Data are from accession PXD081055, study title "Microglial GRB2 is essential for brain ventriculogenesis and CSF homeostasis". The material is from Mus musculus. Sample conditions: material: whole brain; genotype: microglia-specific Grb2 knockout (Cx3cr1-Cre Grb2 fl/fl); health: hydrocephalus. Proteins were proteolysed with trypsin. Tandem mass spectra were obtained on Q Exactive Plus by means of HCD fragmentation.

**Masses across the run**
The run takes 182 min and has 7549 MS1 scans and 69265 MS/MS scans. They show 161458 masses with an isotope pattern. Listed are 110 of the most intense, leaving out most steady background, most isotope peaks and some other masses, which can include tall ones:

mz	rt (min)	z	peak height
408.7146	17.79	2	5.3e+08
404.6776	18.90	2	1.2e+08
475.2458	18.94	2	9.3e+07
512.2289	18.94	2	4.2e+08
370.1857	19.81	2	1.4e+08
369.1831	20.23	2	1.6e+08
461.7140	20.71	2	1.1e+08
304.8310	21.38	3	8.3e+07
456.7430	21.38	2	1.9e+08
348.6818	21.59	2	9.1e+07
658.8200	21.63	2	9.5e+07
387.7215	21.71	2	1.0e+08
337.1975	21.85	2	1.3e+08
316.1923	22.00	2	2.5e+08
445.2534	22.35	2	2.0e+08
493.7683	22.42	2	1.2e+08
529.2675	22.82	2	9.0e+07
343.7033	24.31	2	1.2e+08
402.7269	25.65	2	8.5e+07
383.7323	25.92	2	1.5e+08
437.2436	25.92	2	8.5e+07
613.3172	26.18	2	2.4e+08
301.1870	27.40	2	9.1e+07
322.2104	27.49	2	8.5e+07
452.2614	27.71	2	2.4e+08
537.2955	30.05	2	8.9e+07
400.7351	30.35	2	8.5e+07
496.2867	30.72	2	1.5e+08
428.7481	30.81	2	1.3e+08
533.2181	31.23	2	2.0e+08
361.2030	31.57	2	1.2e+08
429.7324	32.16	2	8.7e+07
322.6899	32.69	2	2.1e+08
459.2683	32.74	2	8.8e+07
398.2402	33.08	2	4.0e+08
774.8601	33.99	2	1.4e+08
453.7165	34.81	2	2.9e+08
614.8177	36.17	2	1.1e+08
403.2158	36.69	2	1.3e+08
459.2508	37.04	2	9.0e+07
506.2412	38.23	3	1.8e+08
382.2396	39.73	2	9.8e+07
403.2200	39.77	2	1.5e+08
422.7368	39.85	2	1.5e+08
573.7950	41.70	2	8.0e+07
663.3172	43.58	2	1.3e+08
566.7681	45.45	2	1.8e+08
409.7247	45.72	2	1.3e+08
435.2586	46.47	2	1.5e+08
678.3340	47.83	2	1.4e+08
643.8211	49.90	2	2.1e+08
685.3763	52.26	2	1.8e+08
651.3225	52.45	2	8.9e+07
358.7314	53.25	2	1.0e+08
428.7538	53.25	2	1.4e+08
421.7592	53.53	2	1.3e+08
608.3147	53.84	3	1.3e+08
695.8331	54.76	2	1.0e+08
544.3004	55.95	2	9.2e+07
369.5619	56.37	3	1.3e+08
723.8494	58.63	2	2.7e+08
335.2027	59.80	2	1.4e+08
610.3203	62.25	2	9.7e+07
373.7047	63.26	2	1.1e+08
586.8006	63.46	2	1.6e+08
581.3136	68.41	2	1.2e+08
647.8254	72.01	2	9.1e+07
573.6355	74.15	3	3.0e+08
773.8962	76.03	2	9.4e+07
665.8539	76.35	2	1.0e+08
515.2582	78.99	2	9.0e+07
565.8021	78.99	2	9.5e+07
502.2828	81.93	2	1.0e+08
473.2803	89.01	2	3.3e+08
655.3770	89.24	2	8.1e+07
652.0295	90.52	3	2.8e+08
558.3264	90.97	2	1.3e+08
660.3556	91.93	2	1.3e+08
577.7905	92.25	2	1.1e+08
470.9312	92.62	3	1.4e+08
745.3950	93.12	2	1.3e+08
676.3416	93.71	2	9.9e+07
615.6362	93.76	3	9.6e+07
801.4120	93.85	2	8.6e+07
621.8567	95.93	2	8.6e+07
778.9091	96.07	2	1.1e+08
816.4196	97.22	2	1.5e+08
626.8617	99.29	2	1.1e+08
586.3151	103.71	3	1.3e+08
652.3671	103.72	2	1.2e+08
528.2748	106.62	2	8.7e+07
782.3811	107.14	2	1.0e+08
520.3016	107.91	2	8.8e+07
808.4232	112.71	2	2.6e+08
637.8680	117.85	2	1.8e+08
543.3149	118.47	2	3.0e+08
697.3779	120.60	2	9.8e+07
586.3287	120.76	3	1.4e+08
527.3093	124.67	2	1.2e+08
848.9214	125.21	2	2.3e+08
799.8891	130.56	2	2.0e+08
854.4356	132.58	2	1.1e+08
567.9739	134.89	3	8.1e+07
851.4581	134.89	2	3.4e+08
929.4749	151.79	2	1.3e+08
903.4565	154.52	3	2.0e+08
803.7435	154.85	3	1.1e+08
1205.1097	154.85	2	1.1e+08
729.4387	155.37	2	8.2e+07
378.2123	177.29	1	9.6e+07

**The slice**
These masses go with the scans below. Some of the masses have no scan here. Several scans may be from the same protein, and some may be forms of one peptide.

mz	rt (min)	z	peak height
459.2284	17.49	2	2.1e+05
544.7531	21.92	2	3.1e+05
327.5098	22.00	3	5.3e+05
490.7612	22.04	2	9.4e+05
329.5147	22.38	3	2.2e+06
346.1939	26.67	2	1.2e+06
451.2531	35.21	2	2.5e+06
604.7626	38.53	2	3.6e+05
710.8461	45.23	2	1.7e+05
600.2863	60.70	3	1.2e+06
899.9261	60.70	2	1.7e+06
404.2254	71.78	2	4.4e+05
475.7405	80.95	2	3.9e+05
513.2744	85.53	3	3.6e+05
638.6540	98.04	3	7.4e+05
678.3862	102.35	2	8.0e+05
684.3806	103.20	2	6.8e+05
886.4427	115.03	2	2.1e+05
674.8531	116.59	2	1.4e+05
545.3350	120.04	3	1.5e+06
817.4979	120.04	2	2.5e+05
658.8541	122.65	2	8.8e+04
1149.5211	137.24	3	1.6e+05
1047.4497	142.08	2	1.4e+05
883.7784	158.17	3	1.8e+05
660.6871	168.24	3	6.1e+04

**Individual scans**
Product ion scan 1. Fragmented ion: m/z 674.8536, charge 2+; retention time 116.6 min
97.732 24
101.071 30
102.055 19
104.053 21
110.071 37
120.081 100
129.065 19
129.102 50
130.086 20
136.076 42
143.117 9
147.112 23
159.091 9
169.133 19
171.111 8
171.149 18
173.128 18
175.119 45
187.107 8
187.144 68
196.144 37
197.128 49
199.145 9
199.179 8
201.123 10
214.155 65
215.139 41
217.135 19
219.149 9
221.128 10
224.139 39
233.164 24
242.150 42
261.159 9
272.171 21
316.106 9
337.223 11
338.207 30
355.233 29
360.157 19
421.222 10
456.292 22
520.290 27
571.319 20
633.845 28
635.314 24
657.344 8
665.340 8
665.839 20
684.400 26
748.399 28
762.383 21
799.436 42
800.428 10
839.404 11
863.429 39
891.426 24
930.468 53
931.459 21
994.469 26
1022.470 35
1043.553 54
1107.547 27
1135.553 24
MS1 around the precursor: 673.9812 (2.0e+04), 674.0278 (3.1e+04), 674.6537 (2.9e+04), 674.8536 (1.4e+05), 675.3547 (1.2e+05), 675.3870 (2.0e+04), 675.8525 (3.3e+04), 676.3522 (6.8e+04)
Sequence: QLLMDLDVVM[Oxidation]R
ID confidence: 0.99
Runners-up: none close
Protein: Dual specificity mitogen-activated protein kinase kinase 4 (Map2k4, P47809)
Annotated peaks: a1 at 101.071; Imm-M at 104.053; y1 at 175.119; a2 at 214.155; b2-H2O at 224.139; b2 at 242.150; b3-H2O at 337.223; b3-NH3 at 338.207; b3 at 355.233; int. LMD at 360.157; y3 at 421.222; y4-CH4SO at 456.292; y4 at 520.290; y5-CH4SO at 571.319; y5 at 635.314; precursor-H2O 2+ at 665.839; y6-CH4SO at 684.400; y6 at 748.399; y7 at 863.429; y8-CH4SO at 930.468; y8 at 994.469; y9-CH4SO at 1043.553; y9 at 1107.547

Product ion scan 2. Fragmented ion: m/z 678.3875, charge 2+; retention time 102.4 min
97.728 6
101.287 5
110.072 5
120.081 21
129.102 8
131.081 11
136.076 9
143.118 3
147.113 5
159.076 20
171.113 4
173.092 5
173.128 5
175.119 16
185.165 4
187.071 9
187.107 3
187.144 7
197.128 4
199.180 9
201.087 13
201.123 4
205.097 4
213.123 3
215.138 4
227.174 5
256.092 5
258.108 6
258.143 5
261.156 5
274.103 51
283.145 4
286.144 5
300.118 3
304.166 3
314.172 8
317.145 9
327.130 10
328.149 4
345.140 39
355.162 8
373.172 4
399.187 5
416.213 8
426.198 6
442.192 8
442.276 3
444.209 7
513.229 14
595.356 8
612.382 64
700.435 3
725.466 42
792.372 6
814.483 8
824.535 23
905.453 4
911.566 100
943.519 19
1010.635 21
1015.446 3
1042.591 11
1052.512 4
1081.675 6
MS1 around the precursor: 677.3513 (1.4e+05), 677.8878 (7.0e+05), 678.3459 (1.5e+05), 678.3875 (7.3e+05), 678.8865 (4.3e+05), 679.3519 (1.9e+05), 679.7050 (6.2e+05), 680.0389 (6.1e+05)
Sequence: SADAVSVIPVLQR at M+1
ID confidence: 0.90
Runners-up: none close
Annotated peaks: a2 at 131.081; int. AV-CO at 143.118; b2 at 159.076; int. AV at 171.113; y1 at 175.119; int. AD at 187.071; int. VS at 187.107; int. PV at 197.128; b3-H2O at 256.092; int. ADA at 258.108; int. AVS at 258.143; b3 at 274.103; a4 at 317.145; b4-H2O at 327.130; b4 at 345.140; int. DAVS at 373.172; a5 at 416.213; b5-H2O at 426.198; b5 at 444.209; b6-H2O at 513.229; y5-NH3 at 595.356; y5 at 612.382; y6 at 725.466; y7 at 824.535; y8 at 911.566; y9 at 1010.635; y10 at 1081.675

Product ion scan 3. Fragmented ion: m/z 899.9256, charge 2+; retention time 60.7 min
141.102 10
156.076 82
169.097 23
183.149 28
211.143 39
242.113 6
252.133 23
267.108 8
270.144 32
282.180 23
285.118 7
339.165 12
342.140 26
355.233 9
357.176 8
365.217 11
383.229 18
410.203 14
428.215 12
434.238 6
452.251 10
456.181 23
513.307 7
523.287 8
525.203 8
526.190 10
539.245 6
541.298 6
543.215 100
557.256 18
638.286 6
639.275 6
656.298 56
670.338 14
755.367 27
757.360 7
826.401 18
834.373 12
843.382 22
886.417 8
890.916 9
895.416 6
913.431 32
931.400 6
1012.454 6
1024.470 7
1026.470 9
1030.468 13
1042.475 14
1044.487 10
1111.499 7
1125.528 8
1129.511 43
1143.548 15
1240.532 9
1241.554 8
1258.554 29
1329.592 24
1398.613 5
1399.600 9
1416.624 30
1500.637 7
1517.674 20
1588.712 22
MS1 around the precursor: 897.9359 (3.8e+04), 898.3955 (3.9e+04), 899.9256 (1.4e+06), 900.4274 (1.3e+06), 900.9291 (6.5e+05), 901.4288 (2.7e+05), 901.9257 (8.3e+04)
Sequence: LPATSAESESAVISNGEH
ID confidence: 0.99
Runners-up: none close
Protein: Hydroxymethylglutaryl-CoA synthase, cytoplasmic (Hmgcs1, Q8JZK9)
Annotated peaks: int. PA-CO at 141.102; y1 at 156.076; int. PA at 169.097; a2 at 183.149; b2 at 211.143; int. PAT-H2O at 252.133; y2-H2O at 267.108; int. PAT at 270.144; b3 at 282.180; y2 at 285.118; y3 at 342.140; a4 at 355.233; int. PATS at 357.176; b4-H2O at 365.217; b4 at 383.229; int. PATSA at 428.215; b5-H2O at 452.251; y4 at 456.181; b6-H2O at 523.287; y5-H2O at 525.203; y5-NH3 at 526.190; b6 at 541.298; y5 at 543.215; int. PATSAE at 557.256; y6-H2O at 638.286; y6-NH3 at 639.275; y6 at 656.298; b7 at 670.338; y7 at 755.367; y8 at 826.401; y17-H2O 2+ at 834.373; y17 2+ at 843.382; b9 at 886.417; precursor-H2O 2+ at 890.916; y9-H2O at 895.416; y9 at 913.431; y10-H2O at 1024.470; b11-H2O at 1026.470; y10 at 1042.475; b11 at 1044.487; y11-H2O at 1111.499; b12-H2O at 1125.528; y11 at 1129.511; b12 at 1143.548; y12-H2O at 1240.532; y12 at 1258.554; y13 at 1329.592; y14-H2O at 1398.613; y14-NH3 at 1399.600; y14 at 1416.624; y15-NH3 at 1500.637; y15 at 1517.674; y16 at 1588.712

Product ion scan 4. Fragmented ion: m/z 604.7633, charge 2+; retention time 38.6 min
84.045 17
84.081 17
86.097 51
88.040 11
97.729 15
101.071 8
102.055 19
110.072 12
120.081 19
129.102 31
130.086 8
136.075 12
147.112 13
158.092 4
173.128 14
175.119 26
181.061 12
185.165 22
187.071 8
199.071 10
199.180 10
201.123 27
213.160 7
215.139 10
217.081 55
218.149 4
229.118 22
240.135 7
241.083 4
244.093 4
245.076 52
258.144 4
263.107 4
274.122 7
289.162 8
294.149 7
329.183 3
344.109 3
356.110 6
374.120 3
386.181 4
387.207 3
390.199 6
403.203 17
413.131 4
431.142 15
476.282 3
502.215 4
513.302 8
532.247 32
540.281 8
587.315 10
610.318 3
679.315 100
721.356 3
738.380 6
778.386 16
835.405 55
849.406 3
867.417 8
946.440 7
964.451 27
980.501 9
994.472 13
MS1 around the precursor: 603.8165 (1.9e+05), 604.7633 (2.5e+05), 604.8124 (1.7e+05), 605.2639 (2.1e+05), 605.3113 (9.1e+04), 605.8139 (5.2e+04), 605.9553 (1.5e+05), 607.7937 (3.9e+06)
Sequence: DEEGVFENNR
ID confidence: 0.99
Runners-up: none close
Protein: DOMON domain-containing protein FRRS1L (Frrs1l, B1AXV0)
Annotated peaks: Imm-E-H2O at 84.045; a1 at 88.040; Imm-E at 102.055; Imm-F at 120.081; y1-NH3 at 158.092; y1 at 175.119; int. EG at 187.071; a2 at 217.081; int. EN at 244.093; b2 at 245.076; y2 at 289.162; b3-H2O at 356.110; b3 at 374.120; y3-NH3 at 386.181; y3 at 403.203; b4-H2O at 413.131; b4 at 431.142; y4 at 532.247; y5 at 679.315; y6 at 778.386; y7 at 835.405; y8-H2O at 946.440; y8 at 964.451
Likely also present: VELEQTYQAK, charge 2, m/z 604.81; its peaks: y1 at 147.112; y2 at 218.149; b2 at 229.118; y5 at 610.318; y6 at 738.380; y7 at 867.417; y8 at 980.501

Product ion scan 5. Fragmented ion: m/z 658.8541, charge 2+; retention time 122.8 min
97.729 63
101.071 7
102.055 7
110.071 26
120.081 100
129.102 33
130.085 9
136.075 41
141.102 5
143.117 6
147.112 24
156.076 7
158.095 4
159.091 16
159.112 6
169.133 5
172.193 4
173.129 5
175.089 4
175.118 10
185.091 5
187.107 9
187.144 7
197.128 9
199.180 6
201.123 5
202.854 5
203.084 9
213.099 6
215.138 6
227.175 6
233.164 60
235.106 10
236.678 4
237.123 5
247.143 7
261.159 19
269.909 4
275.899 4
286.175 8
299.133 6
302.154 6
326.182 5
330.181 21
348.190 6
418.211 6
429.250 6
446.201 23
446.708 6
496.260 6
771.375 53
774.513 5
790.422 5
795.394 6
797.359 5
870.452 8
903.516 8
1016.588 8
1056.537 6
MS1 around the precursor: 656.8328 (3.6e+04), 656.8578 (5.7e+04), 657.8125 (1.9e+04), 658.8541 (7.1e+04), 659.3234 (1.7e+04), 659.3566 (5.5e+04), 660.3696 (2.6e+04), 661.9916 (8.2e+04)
Sequence: FISVVPSNFIGH
ID confidence: 0.99
Runners-up: none close
Protein: Neurexin-2 (Nrxn2, E9Q7X7)
Annotated peaks: Imm-H at 110.071; Imm-F at 120.081; y1 at 156.076; int. SV-CO at 159.112; int. VP-CO at 169.133; int. IS-CO at 173.129; int. PS at 185.091; int. SV at 187.107; int. VP at 197.128; int. IS at 201.123; y2 at 213.099; a2 at 233.164; b2 at 261.159; int. SVV at 286.175; int. PSN at 299.133; y3 at 326.182; b3-H2O at 330.181; b3 at 348.190; b4-H2O at 429.250; int. PSNF at 446.201; y7 at 771.375; y8 at 870.452; y10 at 1056.537

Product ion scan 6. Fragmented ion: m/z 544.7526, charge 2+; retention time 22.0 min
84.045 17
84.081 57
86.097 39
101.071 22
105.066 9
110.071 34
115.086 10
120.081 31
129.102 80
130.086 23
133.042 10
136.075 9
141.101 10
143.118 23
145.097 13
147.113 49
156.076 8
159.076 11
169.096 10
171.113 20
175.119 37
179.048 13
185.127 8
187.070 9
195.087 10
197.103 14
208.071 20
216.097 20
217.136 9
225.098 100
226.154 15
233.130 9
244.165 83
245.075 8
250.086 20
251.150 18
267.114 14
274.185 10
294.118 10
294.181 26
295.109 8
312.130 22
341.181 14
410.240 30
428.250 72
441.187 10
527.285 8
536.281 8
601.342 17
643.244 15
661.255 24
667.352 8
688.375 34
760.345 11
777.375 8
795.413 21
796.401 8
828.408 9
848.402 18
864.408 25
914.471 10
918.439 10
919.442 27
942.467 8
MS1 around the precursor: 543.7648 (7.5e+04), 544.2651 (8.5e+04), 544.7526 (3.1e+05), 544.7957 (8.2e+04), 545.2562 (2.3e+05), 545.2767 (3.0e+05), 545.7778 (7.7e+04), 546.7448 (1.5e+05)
Sequence: SHSFSDPSPK
ID confidence: 0.99
Runners-up: none close
Protein: Mitogen-activated protein kinase kinase kinase kinase 4 (Map4k4, P97820)
Annotated peaks: Imm-K-NH3 at 84.081; Imm-H at 110.071; Imm-F at 120.081; y1-H2O at 129.102; y1-NH3 at 130.086; y1 at 147.113; a2 at 197.103; b2 at 225.098; y2-H2O at 226.154; y2 at 244.165; b3-H2O at 294.118; b3 at 312.130; y4-H2O at 410.240; y4 at 428.250; b4-H2O at 441.187; b6-H2O at 643.244; b6 at 661.255; y7-NH3 at 760.345; y7 at 777.375; y8 at 864.408

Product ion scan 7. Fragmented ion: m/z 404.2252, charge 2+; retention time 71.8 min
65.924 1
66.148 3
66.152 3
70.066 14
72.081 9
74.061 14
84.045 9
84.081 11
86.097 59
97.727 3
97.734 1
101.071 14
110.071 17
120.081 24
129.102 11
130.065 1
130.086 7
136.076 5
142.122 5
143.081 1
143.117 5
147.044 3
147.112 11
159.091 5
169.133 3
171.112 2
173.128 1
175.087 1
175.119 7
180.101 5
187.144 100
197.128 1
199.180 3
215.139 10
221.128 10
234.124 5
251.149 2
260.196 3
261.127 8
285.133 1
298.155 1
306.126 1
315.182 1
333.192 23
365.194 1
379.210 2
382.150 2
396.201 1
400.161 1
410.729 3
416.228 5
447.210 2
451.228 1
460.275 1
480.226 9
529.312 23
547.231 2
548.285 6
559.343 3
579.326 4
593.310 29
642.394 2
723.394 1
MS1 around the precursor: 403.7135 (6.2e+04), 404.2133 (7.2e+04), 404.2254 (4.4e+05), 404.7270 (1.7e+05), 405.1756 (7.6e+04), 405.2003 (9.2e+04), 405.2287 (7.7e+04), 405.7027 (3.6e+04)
Sequence: TLLM[Oxidation]ASR
ID confidence: 0.85
Runners-up: none close
Protein: Cgn protein (Cgn, Q32NZ7)
Annotated peaks: a1 at 74.061; Imm-L/I at 86.097; y1 at 175.119; a2 at 187.144; b2-H2O at 197.128; b2 at 215.139; int. LM[Oxidation] at 261.127; y3-H2O at 315.182; y3 at 333.192; y4-CH4SO at 416.228; y4 at 480.226; y5-CH4SO at 529.312; y5 at 593.310; y6-CH4SO at 642.394

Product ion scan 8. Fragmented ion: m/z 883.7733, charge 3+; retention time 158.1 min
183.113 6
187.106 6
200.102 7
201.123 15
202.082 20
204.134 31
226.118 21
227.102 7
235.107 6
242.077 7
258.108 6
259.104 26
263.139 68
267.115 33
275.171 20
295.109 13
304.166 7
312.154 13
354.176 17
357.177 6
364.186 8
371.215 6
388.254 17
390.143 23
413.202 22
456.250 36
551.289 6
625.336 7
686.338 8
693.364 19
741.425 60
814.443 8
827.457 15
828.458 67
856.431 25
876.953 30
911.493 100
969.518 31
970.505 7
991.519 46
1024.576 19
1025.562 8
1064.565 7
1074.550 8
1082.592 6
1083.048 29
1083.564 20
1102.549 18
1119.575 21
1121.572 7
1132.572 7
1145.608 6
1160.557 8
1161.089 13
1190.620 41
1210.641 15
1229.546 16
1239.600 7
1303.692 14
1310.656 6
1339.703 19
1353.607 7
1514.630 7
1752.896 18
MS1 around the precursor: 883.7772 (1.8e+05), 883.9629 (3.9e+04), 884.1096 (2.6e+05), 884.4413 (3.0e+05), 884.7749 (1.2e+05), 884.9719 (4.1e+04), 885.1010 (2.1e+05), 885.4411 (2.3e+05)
Sequence: MYTSSVYGSLASVLAQYSPQQLAGK
ID confidence: 0.90
Runners-up: none close
Protein: Hydroxymethylglutaryl-CoA synthase, cytoplasmic (Hmgcs1, Q8JZK9)
Annotated peaks: y2-NH3 at 187.106; y2 at 204.134; a2 at 267.115; y3 at 275.171; b2 at 295.109; int. PQQ at 354.176; y7 2+ at 371.215; y4 at 388.254; y10-H2O 2+ at 551.289; y13-NH3 2+ at 693.364; y7 at 741.425; y8 at 828.458; y9 at 991.519; y10-NH3 at 1102.549; y10 at 1119.575; y11 at 1190.620; b12-H2O at 1229.546; y12 at 1303.692

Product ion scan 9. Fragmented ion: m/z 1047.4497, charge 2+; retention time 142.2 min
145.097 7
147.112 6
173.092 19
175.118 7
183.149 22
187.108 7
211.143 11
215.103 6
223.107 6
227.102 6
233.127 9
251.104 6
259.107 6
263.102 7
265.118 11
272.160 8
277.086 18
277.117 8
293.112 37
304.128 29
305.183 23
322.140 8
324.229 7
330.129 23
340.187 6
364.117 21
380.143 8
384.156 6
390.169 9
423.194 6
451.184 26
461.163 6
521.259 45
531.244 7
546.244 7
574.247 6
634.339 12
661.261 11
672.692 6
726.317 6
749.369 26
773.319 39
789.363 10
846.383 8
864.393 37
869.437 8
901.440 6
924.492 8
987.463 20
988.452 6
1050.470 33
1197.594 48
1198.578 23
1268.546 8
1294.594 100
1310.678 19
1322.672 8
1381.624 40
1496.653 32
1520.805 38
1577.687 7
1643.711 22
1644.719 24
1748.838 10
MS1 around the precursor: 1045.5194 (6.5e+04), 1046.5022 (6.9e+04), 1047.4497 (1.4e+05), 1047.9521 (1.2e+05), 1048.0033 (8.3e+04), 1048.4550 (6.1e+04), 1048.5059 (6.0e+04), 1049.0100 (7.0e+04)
Sequence: ASYEFDSPFWDDISESAK
ID confidence: 0.99
Runners-up: none close
Protein: Calcium/calmodulin-dependent protein kinase type 1B (Pnck, Q9QYK9)
Annotated peaks: y1 at 147.112; int. SY-CO at 223.107; int. SY at 251.104; int. EF-H2O at 259.107; int. FD at 263.102; int. YE-CO at 265.118; int. EF at 277.117; int. YE at 293.112; b3-H2O at 304.128; y3 at 305.183; b3 at 322.140; int. SYE at 380.143; b4 at 451.184; y5 at 521.259; y6 at 634.339; int. PFWDD at 661.261; y7 at 749.369; y8-H2O at 846.383; y8 at 864.393; y9 at 1050.470; y11 at 1294.594; y12 at 1381.624; y13 at 1496.653; y14 at 1643.711; y14 isotope at 1644.719

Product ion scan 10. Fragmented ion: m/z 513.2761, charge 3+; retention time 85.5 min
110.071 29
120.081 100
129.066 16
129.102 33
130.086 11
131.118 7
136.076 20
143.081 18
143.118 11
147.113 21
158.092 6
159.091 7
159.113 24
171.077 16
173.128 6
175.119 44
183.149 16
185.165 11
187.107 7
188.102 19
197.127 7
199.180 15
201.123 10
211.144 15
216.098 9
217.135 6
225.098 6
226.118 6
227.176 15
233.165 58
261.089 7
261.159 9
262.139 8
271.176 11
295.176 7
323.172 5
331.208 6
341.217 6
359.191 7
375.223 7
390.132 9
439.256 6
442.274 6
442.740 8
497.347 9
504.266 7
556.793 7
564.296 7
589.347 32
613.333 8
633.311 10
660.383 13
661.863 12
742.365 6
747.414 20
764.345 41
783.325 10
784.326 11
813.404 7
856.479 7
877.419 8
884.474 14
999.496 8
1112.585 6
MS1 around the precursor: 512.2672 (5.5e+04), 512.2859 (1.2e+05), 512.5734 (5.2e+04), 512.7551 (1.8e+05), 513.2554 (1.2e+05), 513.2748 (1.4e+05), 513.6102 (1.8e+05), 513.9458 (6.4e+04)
Sequence: NTPLLDHSAPFVAR
ID confidence: 0.99
Runners-up: none close
Protein: Protein phosphatase 1 regulatory subunit 37 (Ppp1r37, Q8BKR5)
Annotated peaks: Imm-H at 110.071; Imm-F at 120.081; y1-NH3 at 158.092; y1 at 175.119; a2 at 188.102; b2 at 216.098; y5 2+ at 295.176; int. PLLD at 439.256; y8 2+ at 442.740; y10 2+ at 556.793; y5 at 589.347; y11 2+ at 613.333; y6 at 660.383; y12 2+ at 661.863; y7 at 747.414; y8 at 884.474; y9 at 999.496; y10 at 1112.585

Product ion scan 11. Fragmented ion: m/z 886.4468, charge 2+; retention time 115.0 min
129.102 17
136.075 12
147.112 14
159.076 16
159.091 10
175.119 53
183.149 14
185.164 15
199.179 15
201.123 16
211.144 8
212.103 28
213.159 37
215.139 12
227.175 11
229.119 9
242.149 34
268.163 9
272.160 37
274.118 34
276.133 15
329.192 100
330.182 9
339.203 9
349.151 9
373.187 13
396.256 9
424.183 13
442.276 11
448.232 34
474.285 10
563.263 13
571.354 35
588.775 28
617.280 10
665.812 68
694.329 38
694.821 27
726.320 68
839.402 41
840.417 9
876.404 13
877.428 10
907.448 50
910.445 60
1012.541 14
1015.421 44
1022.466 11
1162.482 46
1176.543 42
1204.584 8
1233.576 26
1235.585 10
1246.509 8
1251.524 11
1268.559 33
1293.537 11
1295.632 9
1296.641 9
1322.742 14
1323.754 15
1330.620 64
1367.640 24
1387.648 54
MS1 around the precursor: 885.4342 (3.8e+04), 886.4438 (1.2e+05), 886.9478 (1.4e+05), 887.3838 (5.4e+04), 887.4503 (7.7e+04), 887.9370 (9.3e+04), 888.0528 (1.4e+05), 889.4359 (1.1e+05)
Sequence: TGLLGPGPGDGC[Carbamidomethyl]FTLPGR
ID confidence: 0.99
Runners-up: none close
Protein: Splicing regulator ARVCF (Arvcf, P98203)
Annotated peaks: b2 at 159.076; y1 at 175.119; int. GPG at 212.103; int. LGP at 268.163; b3 at 272.160; y3 at 329.192; int. PGPGD at 424.183; y4 at 442.276; y11 2+ at 588.775; y12 2+ at 617.280; y13 2+ at 665.812; y14 2+ at 694.329; precursor-H2O 2+ at 877.428; y8 at 907.448; y9 at 1022.466; y11 at 1176.543; y12 at 1233.576; b14 at 1330.620; y14 at 1387.648

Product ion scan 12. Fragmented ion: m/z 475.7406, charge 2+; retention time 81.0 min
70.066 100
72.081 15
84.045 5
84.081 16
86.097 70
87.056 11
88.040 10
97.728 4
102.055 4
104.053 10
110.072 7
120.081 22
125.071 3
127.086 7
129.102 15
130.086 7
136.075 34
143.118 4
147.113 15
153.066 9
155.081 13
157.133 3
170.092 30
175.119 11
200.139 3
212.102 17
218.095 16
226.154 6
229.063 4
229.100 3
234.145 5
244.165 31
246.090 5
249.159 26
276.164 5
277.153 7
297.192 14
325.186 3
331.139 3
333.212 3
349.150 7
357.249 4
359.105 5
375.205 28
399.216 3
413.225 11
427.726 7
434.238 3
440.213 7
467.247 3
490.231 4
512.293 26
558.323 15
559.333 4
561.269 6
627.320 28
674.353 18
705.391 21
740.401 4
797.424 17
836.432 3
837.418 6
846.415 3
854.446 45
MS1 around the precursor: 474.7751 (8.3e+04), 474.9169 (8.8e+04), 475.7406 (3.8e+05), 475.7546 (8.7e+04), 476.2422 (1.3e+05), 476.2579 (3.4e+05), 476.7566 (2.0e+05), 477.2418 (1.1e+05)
Sequence: NMFSNLPK
ID confidence: 0.99
Runners-up: none close
Protein: Neurexin-2 (Nrxn2, E9Q7X7)
Annotated peaks: Imm-P at 70.066; Imm-K-NH3 at 84.081; Imm-L/I at 86.097; a1 at 87.056; Imm-M at 104.053; Imm-F at 120.081; y1-H2O at 129.102; y1-NH3 at 130.086; y1 at 147.113; a2 at 218.095; y2-H2O at 226.154; b2-NH3 at 229.063; y2 at 244.165; b2 at 246.090; int. NLP at 325.186; int. FSN-H2O at 331.139; int. FSN at 349.150; y3 at 357.249; y5 at 558.323; y6 at 705.391; y7 at 836.432

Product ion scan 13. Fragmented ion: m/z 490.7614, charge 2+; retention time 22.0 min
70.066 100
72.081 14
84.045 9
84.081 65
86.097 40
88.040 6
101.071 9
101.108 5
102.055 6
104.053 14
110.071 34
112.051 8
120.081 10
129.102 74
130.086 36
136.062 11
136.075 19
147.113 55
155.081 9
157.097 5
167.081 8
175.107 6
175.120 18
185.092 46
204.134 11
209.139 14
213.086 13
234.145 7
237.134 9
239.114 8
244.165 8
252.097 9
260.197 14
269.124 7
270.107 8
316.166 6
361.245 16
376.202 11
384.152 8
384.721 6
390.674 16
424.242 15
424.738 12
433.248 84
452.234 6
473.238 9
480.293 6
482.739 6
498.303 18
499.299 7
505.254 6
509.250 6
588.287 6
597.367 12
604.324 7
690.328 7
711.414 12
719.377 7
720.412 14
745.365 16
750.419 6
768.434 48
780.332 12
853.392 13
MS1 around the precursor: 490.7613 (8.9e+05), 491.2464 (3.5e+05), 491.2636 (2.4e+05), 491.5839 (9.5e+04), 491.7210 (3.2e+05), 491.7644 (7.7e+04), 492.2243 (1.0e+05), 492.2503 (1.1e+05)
Sequence: DPGNVHTLK
ID confidence: 0.99
Runners-up: none close
Protein: Neurexin-2 (Nrxn2, E9Q7X7)
Annotated peaks: Imm-P at 70.066; Imm-V at 72.081; Imm-K-NH3 at 84.081; Imm-L/I at 86.097; a1 at 88.040; Imm-K at 101.108; Imm-H at 110.071; y1-H2O at 129.102; y1-NH3 at 130.086; y1 at 147.113; int. PG at 155.081; a2 at 185.092; int. VH-CO at 209.139; b2 at 213.086; int. VH at 237.134; int. HT at 239.114; b3-H2O at 252.097; y2 at 260.197; int. PGN at 269.124; b3 at 270.107; y3 at 361.245; b4 at 384.152; y7 2+ at 384.721; y8-H2O 2+ at 424.242; y8-NH3 2+ at 424.738; y8 2+ at 433.248; y4-H2O at 480.293; y4 at 498.303; int. PGNVH at 505.254; y5 at 597.367; y6 at 711.414; y7-H2O at 750.419; y7 at 768.434

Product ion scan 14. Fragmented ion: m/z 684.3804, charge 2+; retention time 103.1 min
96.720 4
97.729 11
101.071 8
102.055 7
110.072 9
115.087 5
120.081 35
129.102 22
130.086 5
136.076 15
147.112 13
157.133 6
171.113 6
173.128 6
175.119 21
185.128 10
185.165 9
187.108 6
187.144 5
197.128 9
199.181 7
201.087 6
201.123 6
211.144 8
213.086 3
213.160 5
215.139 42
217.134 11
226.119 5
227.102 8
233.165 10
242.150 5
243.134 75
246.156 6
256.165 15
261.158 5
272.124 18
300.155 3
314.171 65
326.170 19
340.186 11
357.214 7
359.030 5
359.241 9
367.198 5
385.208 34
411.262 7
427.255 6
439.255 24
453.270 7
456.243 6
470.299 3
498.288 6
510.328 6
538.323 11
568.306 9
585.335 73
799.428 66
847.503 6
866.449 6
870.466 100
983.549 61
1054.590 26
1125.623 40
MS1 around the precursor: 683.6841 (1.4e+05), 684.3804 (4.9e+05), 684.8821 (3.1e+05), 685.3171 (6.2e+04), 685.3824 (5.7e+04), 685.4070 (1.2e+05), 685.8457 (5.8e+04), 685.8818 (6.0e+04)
Sequence: LEAALADVPELAR
ID confidence: 0.99
Runners-up: none close
Protein: 1,4-alpha-glucan-branching enzyme (Gbe1, Q9D6Y9)
Annotated peaks: Imm-E at 102.055; int. AL-CO at 157.133; y1 at 175.119; int. AL at 185.128; int. VP at 197.128; int. EA at 201.087; a2 at 215.139; int. PE at 227.102; b2 at 243.134; y2 at 246.156; int. AAL at 256.165; int. EAA at 272.124; int. LAD at 300.155; b3 at 314.171; int. VPE at 326.170; int. PEL at 340.186; a4 at 357.214; y3 at 359.241; b4-H2O at 367.198; b4 at 385.208; int. VPEL at 439.255; a5 at 470.299; b5 at 498.288; y5-NH3 at 568.306; y5 at 585.335; y7 at 799.428; y8 at 870.466; y9 at 983.549; y10 at 1054.590; y11 at 1125.623

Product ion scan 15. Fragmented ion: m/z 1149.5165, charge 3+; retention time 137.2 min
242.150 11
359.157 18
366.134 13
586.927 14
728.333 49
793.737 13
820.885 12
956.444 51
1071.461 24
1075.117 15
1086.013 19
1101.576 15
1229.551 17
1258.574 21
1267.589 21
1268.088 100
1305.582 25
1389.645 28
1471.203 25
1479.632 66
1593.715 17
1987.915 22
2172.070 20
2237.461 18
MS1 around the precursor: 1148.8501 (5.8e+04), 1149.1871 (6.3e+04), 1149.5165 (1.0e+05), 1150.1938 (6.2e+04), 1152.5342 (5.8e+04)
Sequence: unknown

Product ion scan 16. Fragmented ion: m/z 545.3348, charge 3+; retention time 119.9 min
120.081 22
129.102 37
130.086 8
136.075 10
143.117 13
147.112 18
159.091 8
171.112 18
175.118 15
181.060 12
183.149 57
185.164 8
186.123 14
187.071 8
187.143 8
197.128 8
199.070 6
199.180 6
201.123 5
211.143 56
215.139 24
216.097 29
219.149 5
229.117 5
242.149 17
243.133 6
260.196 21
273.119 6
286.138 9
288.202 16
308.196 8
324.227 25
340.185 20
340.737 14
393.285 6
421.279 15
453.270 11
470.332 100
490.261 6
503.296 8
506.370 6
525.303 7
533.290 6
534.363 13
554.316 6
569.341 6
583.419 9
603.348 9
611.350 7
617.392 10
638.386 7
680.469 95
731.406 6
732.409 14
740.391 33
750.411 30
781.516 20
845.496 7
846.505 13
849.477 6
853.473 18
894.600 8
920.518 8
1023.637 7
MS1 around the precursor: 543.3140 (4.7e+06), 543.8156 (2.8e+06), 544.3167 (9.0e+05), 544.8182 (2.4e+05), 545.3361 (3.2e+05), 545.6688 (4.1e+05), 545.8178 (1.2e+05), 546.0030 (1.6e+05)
Sequence: SQGKPIELTPLPLLK
ID confidence: 0.99
Runners-up: none close
Protein: Serine/threonine-protein phosphatase 2A 56 kDa regulatory subunit epsilon isoform (Ppp2r5e, Q61151)
Annotated peaks: y1-H2O at 129.102; y1-NH3 at 130.086; y1 at 147.112; int. PI-CO at 183.149; int. GK at 186.123; y3 2+ at 187.143; int. LT-H2O at 197.128; b2-NH3 at 199.070; int. PI at 211.143; int. LT at 215.139; b2 at 216.097; int. IE at 243.133; y2 at 260.196; b3 at 273.119; int. PLP at 308.196; int. LPL at 324.227; int. PIE at 340.185; y6 2+ at 340.737; int. PLPL at 421.279; int. PIEL at 453.270; y4 at 470.332; int. PLPLL at 534.363; int. PIELT at 554.316; y5 at 583.419; b6 at 611.350; y11 2+ at 617.392; y6 at 680.469; b7 at 740.391; y7 at 781.516; b8 at 853.473; y8 at 894.600; y9 at 1023.637

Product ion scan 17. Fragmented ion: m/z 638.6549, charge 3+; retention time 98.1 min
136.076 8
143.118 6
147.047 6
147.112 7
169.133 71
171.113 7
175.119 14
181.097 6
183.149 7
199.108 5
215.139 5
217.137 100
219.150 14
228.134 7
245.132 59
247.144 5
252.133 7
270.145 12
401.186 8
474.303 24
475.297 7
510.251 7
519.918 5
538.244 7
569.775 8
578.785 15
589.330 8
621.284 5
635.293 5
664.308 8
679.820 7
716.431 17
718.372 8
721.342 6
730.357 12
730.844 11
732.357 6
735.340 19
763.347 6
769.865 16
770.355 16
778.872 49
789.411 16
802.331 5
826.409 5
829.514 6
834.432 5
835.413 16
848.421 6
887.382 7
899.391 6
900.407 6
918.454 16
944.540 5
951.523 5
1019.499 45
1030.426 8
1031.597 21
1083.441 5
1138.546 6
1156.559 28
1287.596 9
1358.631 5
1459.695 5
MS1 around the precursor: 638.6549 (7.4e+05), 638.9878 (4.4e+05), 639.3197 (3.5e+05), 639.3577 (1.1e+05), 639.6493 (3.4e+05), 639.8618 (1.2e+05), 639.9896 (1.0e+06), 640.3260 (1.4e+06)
Sequence: IMLPTAMHTEAEDVSLR
ID confidence: 0.99
Runners-up: none close
Protein: Neurexin-2 (Nrxn2, E9Q7X7)
Annotated peaks: int. PT-CO at 171.113; y1 at 175.119; int. PT-H2O at 181.097; int. PT at 199.108; a2 at 217.137; b2 at 245.132; int. PTA-H2O at 252.133; int. PTA at 270.145; int. PTAM at 401.186; y4 at 474.303; y9 2+ at 510.251; int. PTAMH at 538.244; y10-H2O 2+ at 569.775; y10 2+ at 578.785; y5 at 589.330; y11-H2O 2+ at 635.293; y12 2+ at 679.820; y6 at 718.372; y13-H2O 2+ at 721.342; y14-H2O 2+ at 769.865; b14 2+ at 770.355; y14 2+ at 778.872; y7 at 789.411; y15-H2O 2+ at 826.409; y15 2+ at 835.413; y8 at 918.454; y9 at 1019.499; y10-H2O at 1138.546; y10 at 1156.559; y11 at 1287.596; y12 at 1358.631; y13 at 1459.695

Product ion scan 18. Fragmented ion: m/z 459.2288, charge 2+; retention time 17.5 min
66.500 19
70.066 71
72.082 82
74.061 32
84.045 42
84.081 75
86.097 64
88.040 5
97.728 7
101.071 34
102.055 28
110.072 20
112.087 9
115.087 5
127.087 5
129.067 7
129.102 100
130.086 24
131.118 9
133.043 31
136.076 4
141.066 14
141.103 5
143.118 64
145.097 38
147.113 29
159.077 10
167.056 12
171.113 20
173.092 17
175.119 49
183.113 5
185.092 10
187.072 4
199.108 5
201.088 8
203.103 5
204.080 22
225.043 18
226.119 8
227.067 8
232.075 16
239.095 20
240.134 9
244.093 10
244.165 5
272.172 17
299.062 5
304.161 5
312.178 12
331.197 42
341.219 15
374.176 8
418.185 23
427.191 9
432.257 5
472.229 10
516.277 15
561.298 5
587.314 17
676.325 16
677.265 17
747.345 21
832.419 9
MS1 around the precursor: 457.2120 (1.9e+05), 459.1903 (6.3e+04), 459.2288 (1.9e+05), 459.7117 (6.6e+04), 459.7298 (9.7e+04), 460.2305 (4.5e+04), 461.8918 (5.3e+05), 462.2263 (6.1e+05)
Sequence: AVC[Carbamidomethyl]AGQPSK
ID confidence: 0.99
Runners-up: none close
Protein: HBS1-like protein (Hbs1l, Q69ZS7)
Annotated peaks: Imm-P at 70.066; Imm-V at 72.082; Imm-Q-NH3 at 84.045; Imm-K-NH3 at 84.081; Imm-Q at 101.071; y1-H2O at 129.102; y1-NH3 at 130.086; Imm-C(cam) at 133.043; a2 at 143.118; y1 at 147.113; b2 at 171.113; y3 at 331.197; y7 2+ at 374.176; y5 at 516.277; y6 at 587.314; y7 at 747.345

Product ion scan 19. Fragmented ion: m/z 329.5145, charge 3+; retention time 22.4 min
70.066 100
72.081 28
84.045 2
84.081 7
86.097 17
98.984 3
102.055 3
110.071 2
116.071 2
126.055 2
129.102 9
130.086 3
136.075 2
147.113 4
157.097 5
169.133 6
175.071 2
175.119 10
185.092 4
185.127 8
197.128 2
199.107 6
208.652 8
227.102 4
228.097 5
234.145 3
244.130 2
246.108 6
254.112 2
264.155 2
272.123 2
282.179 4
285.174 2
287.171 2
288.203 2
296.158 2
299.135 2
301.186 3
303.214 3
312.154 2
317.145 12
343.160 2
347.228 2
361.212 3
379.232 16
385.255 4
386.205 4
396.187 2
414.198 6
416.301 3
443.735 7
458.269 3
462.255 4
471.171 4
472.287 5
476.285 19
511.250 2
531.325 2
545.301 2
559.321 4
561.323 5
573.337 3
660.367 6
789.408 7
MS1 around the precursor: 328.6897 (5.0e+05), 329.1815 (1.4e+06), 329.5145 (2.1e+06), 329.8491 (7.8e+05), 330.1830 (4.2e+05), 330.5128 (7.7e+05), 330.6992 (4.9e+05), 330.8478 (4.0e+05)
Sequence: VPEEDLKR at M+1
ID confidence: 0.75
Runners-up: none close
Annotated peaks: Imm-P at 70.066; Imm-V at 72.081; Imm-E-H2O at 84.045; Imm-K-NH3 at 84.081; Imm-L/I at 86.097; Imm-E at 102.055; a2 at 169.133; y1 at 175.119; b2 at 197.128; int. PE-CO at 199.107; y3 2+ at 208.652; int. PE at 227.102; y7 3+ at 296.158; y2 at 303.214; y6-H2O 2+ at 386.205; y3 at 416.301; y7 2+ at 443.735; int. PEED at 471.171; y4 at 531.325; y5 at 660.367; y6 at 789.408

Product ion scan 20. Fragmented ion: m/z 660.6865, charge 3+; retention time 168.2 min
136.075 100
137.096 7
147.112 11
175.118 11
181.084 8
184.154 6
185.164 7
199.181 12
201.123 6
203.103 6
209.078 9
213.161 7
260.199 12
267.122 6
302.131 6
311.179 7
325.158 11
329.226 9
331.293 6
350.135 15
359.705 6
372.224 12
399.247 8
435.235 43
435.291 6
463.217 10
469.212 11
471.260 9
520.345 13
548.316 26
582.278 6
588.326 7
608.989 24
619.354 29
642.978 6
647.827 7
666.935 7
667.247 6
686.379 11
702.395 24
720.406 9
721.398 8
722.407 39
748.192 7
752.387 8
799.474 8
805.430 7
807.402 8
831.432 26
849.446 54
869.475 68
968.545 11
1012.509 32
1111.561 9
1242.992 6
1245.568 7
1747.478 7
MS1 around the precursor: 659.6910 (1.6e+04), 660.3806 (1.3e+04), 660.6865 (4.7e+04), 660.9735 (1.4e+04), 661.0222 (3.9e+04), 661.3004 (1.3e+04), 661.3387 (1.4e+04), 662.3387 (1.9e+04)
Sequence: [Acetyl]-AIAHLATEYVFSDFLLK
ID confidence: 0.99
Runners-up: none close
Protein: Pannexin-1 (Panx1, Q9JIP4)
Annotated peaks: Imm-Y at 136.075; y1 at 147.112; y2 at 260.199; int. FSD at 350.135; b4 at 435.235; int. SDFL at 463.217; y4 at 520.345; b5 at 548.316; b6 at 619.354; b7-H2O at 702.395; b7 at 720.406; y6 at 722.407; b8-H2O at 831.432; b8 at 849.446; y7 at 869.475; y8 at 968.545; b9 at 1012.509

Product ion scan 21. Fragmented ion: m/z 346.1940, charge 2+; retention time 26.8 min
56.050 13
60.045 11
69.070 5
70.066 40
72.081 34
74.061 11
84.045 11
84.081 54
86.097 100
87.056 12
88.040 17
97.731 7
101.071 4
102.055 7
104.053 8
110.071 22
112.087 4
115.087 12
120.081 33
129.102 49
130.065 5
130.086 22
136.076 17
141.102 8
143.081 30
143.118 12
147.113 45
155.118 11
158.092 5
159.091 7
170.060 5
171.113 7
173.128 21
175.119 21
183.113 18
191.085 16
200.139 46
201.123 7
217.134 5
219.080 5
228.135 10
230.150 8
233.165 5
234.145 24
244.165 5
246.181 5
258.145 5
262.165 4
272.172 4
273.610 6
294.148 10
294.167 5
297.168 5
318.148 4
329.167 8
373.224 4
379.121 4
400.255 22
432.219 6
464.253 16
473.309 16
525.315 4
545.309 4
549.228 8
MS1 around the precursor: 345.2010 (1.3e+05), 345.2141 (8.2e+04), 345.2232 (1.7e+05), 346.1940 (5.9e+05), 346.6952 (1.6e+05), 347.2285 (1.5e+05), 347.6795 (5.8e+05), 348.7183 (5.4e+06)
Sequence: SMAGVVK
ID confidence: 0.65
Runners-up: none close
Protein: Charged multivesicular body protein 1B2 (Chmp1b2, Q9CQD4) (or a close relative), if the peptide is right
Annotated peaks: a1 at 60.045; Imm-V at 72.081; Imm-K-NH3 at 84.081; Imm-M at 104.053; y1-H2O at 129.102; y1-NH3 at 130.086; y1 at 147.113; a2 at 191.085; b2 at 219.080; y2 at 246.181; y6-NH3 2+ at 294.167; y5 at 473.309

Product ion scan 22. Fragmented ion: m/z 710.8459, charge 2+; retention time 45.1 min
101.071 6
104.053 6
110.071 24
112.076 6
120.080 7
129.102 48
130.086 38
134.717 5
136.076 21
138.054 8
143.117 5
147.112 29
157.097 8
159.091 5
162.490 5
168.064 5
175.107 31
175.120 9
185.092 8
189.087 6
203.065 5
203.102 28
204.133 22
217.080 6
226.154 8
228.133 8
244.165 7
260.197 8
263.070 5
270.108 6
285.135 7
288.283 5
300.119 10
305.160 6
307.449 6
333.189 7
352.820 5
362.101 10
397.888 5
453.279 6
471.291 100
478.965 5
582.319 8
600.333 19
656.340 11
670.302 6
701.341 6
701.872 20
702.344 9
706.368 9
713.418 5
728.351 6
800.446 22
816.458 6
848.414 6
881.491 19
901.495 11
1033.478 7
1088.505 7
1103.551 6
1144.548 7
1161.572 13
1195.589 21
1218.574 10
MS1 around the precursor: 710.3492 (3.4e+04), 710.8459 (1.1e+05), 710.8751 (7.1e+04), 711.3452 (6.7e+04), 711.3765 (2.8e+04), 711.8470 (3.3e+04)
Sequence: TTDSDTSIEPGLGK
ID confidence: 0.99
Runners-up: none close
Protein: Histamine H1 receptor (Hrh1, P70174)
Annotated peaks: y1-H2O at 129.102; y1-NH3 at 130.086; y1 at 147.112; a2 at 175.107; b2-H2O at 185.092; int. TS at 189.087; int. DS at 203.065; b2 at 203.102; y2 at 204.133; int. TD at 217.080; int. GLG at 228.133; b3-H2O at 300.119; y5 at 471.291; y6-H2O at 582.319; y6 at 600.333; y7 at 713.418; y8 at 800.446; y9 at 901.495; y11 at 1103.551; y12 at 1218.574

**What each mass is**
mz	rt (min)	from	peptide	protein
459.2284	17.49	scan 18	AVC[Carbamidomethyl]AGQPSK	Hbs1l
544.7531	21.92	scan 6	SHSFSDPSPK	Map4k4
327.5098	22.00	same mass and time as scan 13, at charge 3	DPGNVHTLK	Nrxn2
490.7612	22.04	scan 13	DPGNVHTLK	Nrxn2
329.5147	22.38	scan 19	VPEEDLKR at M+1 (uncertain)	-
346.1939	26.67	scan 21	SMAGVVK (uncertain)	Chmp1b2 (or a close relative), if the peptide is right
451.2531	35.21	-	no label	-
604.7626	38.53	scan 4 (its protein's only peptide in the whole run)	DEEGVFENNR	Frrs1l (rests on one peptide)
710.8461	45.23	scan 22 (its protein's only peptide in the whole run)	TTDSDTSIEPGLGK	Hrh1 (rests on one peptide)
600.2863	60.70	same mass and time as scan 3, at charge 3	LPATSAESESAVISNGEH	Hmgcs1
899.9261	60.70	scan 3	LPATSAESESAVISNGEH	Hmgcs1
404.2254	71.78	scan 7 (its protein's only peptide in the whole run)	TLLM[Oxidation]ASR	Cgn (rests on one peptide)
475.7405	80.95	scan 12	NMFSNLPK	Nrxn2
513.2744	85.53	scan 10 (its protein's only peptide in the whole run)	NTPLLDHSAPFVAR	Ppp1r37 (rests on one peptide)
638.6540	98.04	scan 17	IMLPTAMHTEAEDVSLR	Nrxn2
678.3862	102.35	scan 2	SADAVSVIPVLQR at M+1	-
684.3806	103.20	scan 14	LEAALADVPELAR	Gbe1
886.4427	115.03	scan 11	TGLLGPGPGDGC[Carbamidomethyl]FTLPGR	Arvcf
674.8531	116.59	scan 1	QLLMDLDVVM[Oxidation]R	Map2k4
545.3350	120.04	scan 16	SQGKPIELTPLPLLK	Ppp2r5e
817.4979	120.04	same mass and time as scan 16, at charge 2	SQGKPIELTPLPLLK	Ppp2r5e
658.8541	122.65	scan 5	FISVVPSNFIGH	Nrxn2
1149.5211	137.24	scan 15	no label	-
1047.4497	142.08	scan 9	ASYEFDSPFWDDISESAK	Pnck
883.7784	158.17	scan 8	MYTSSVYGSLASVLAQYSPQQLAGK	Hmgcs1
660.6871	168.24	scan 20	[Acetyl]-AIAHLATEYVFSDFLLK	Panx1

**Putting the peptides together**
- Scans 3 and 8: 2 peptides of Hydroxymethylglutaryl-CoA synthase, cytoplasmic (Hmgcs1, Q8JZK9). These scans cover residues 344-368 and 503-520 of its 520 residues.
- Scans 5, 12, 13 and 17: 4 peptides of Neurexin-2 (Nrxn2, E9Q7X7). These scans cover residues 743-759, 870-881, 1009-1017 and 1047-1054 of its 1710 residues.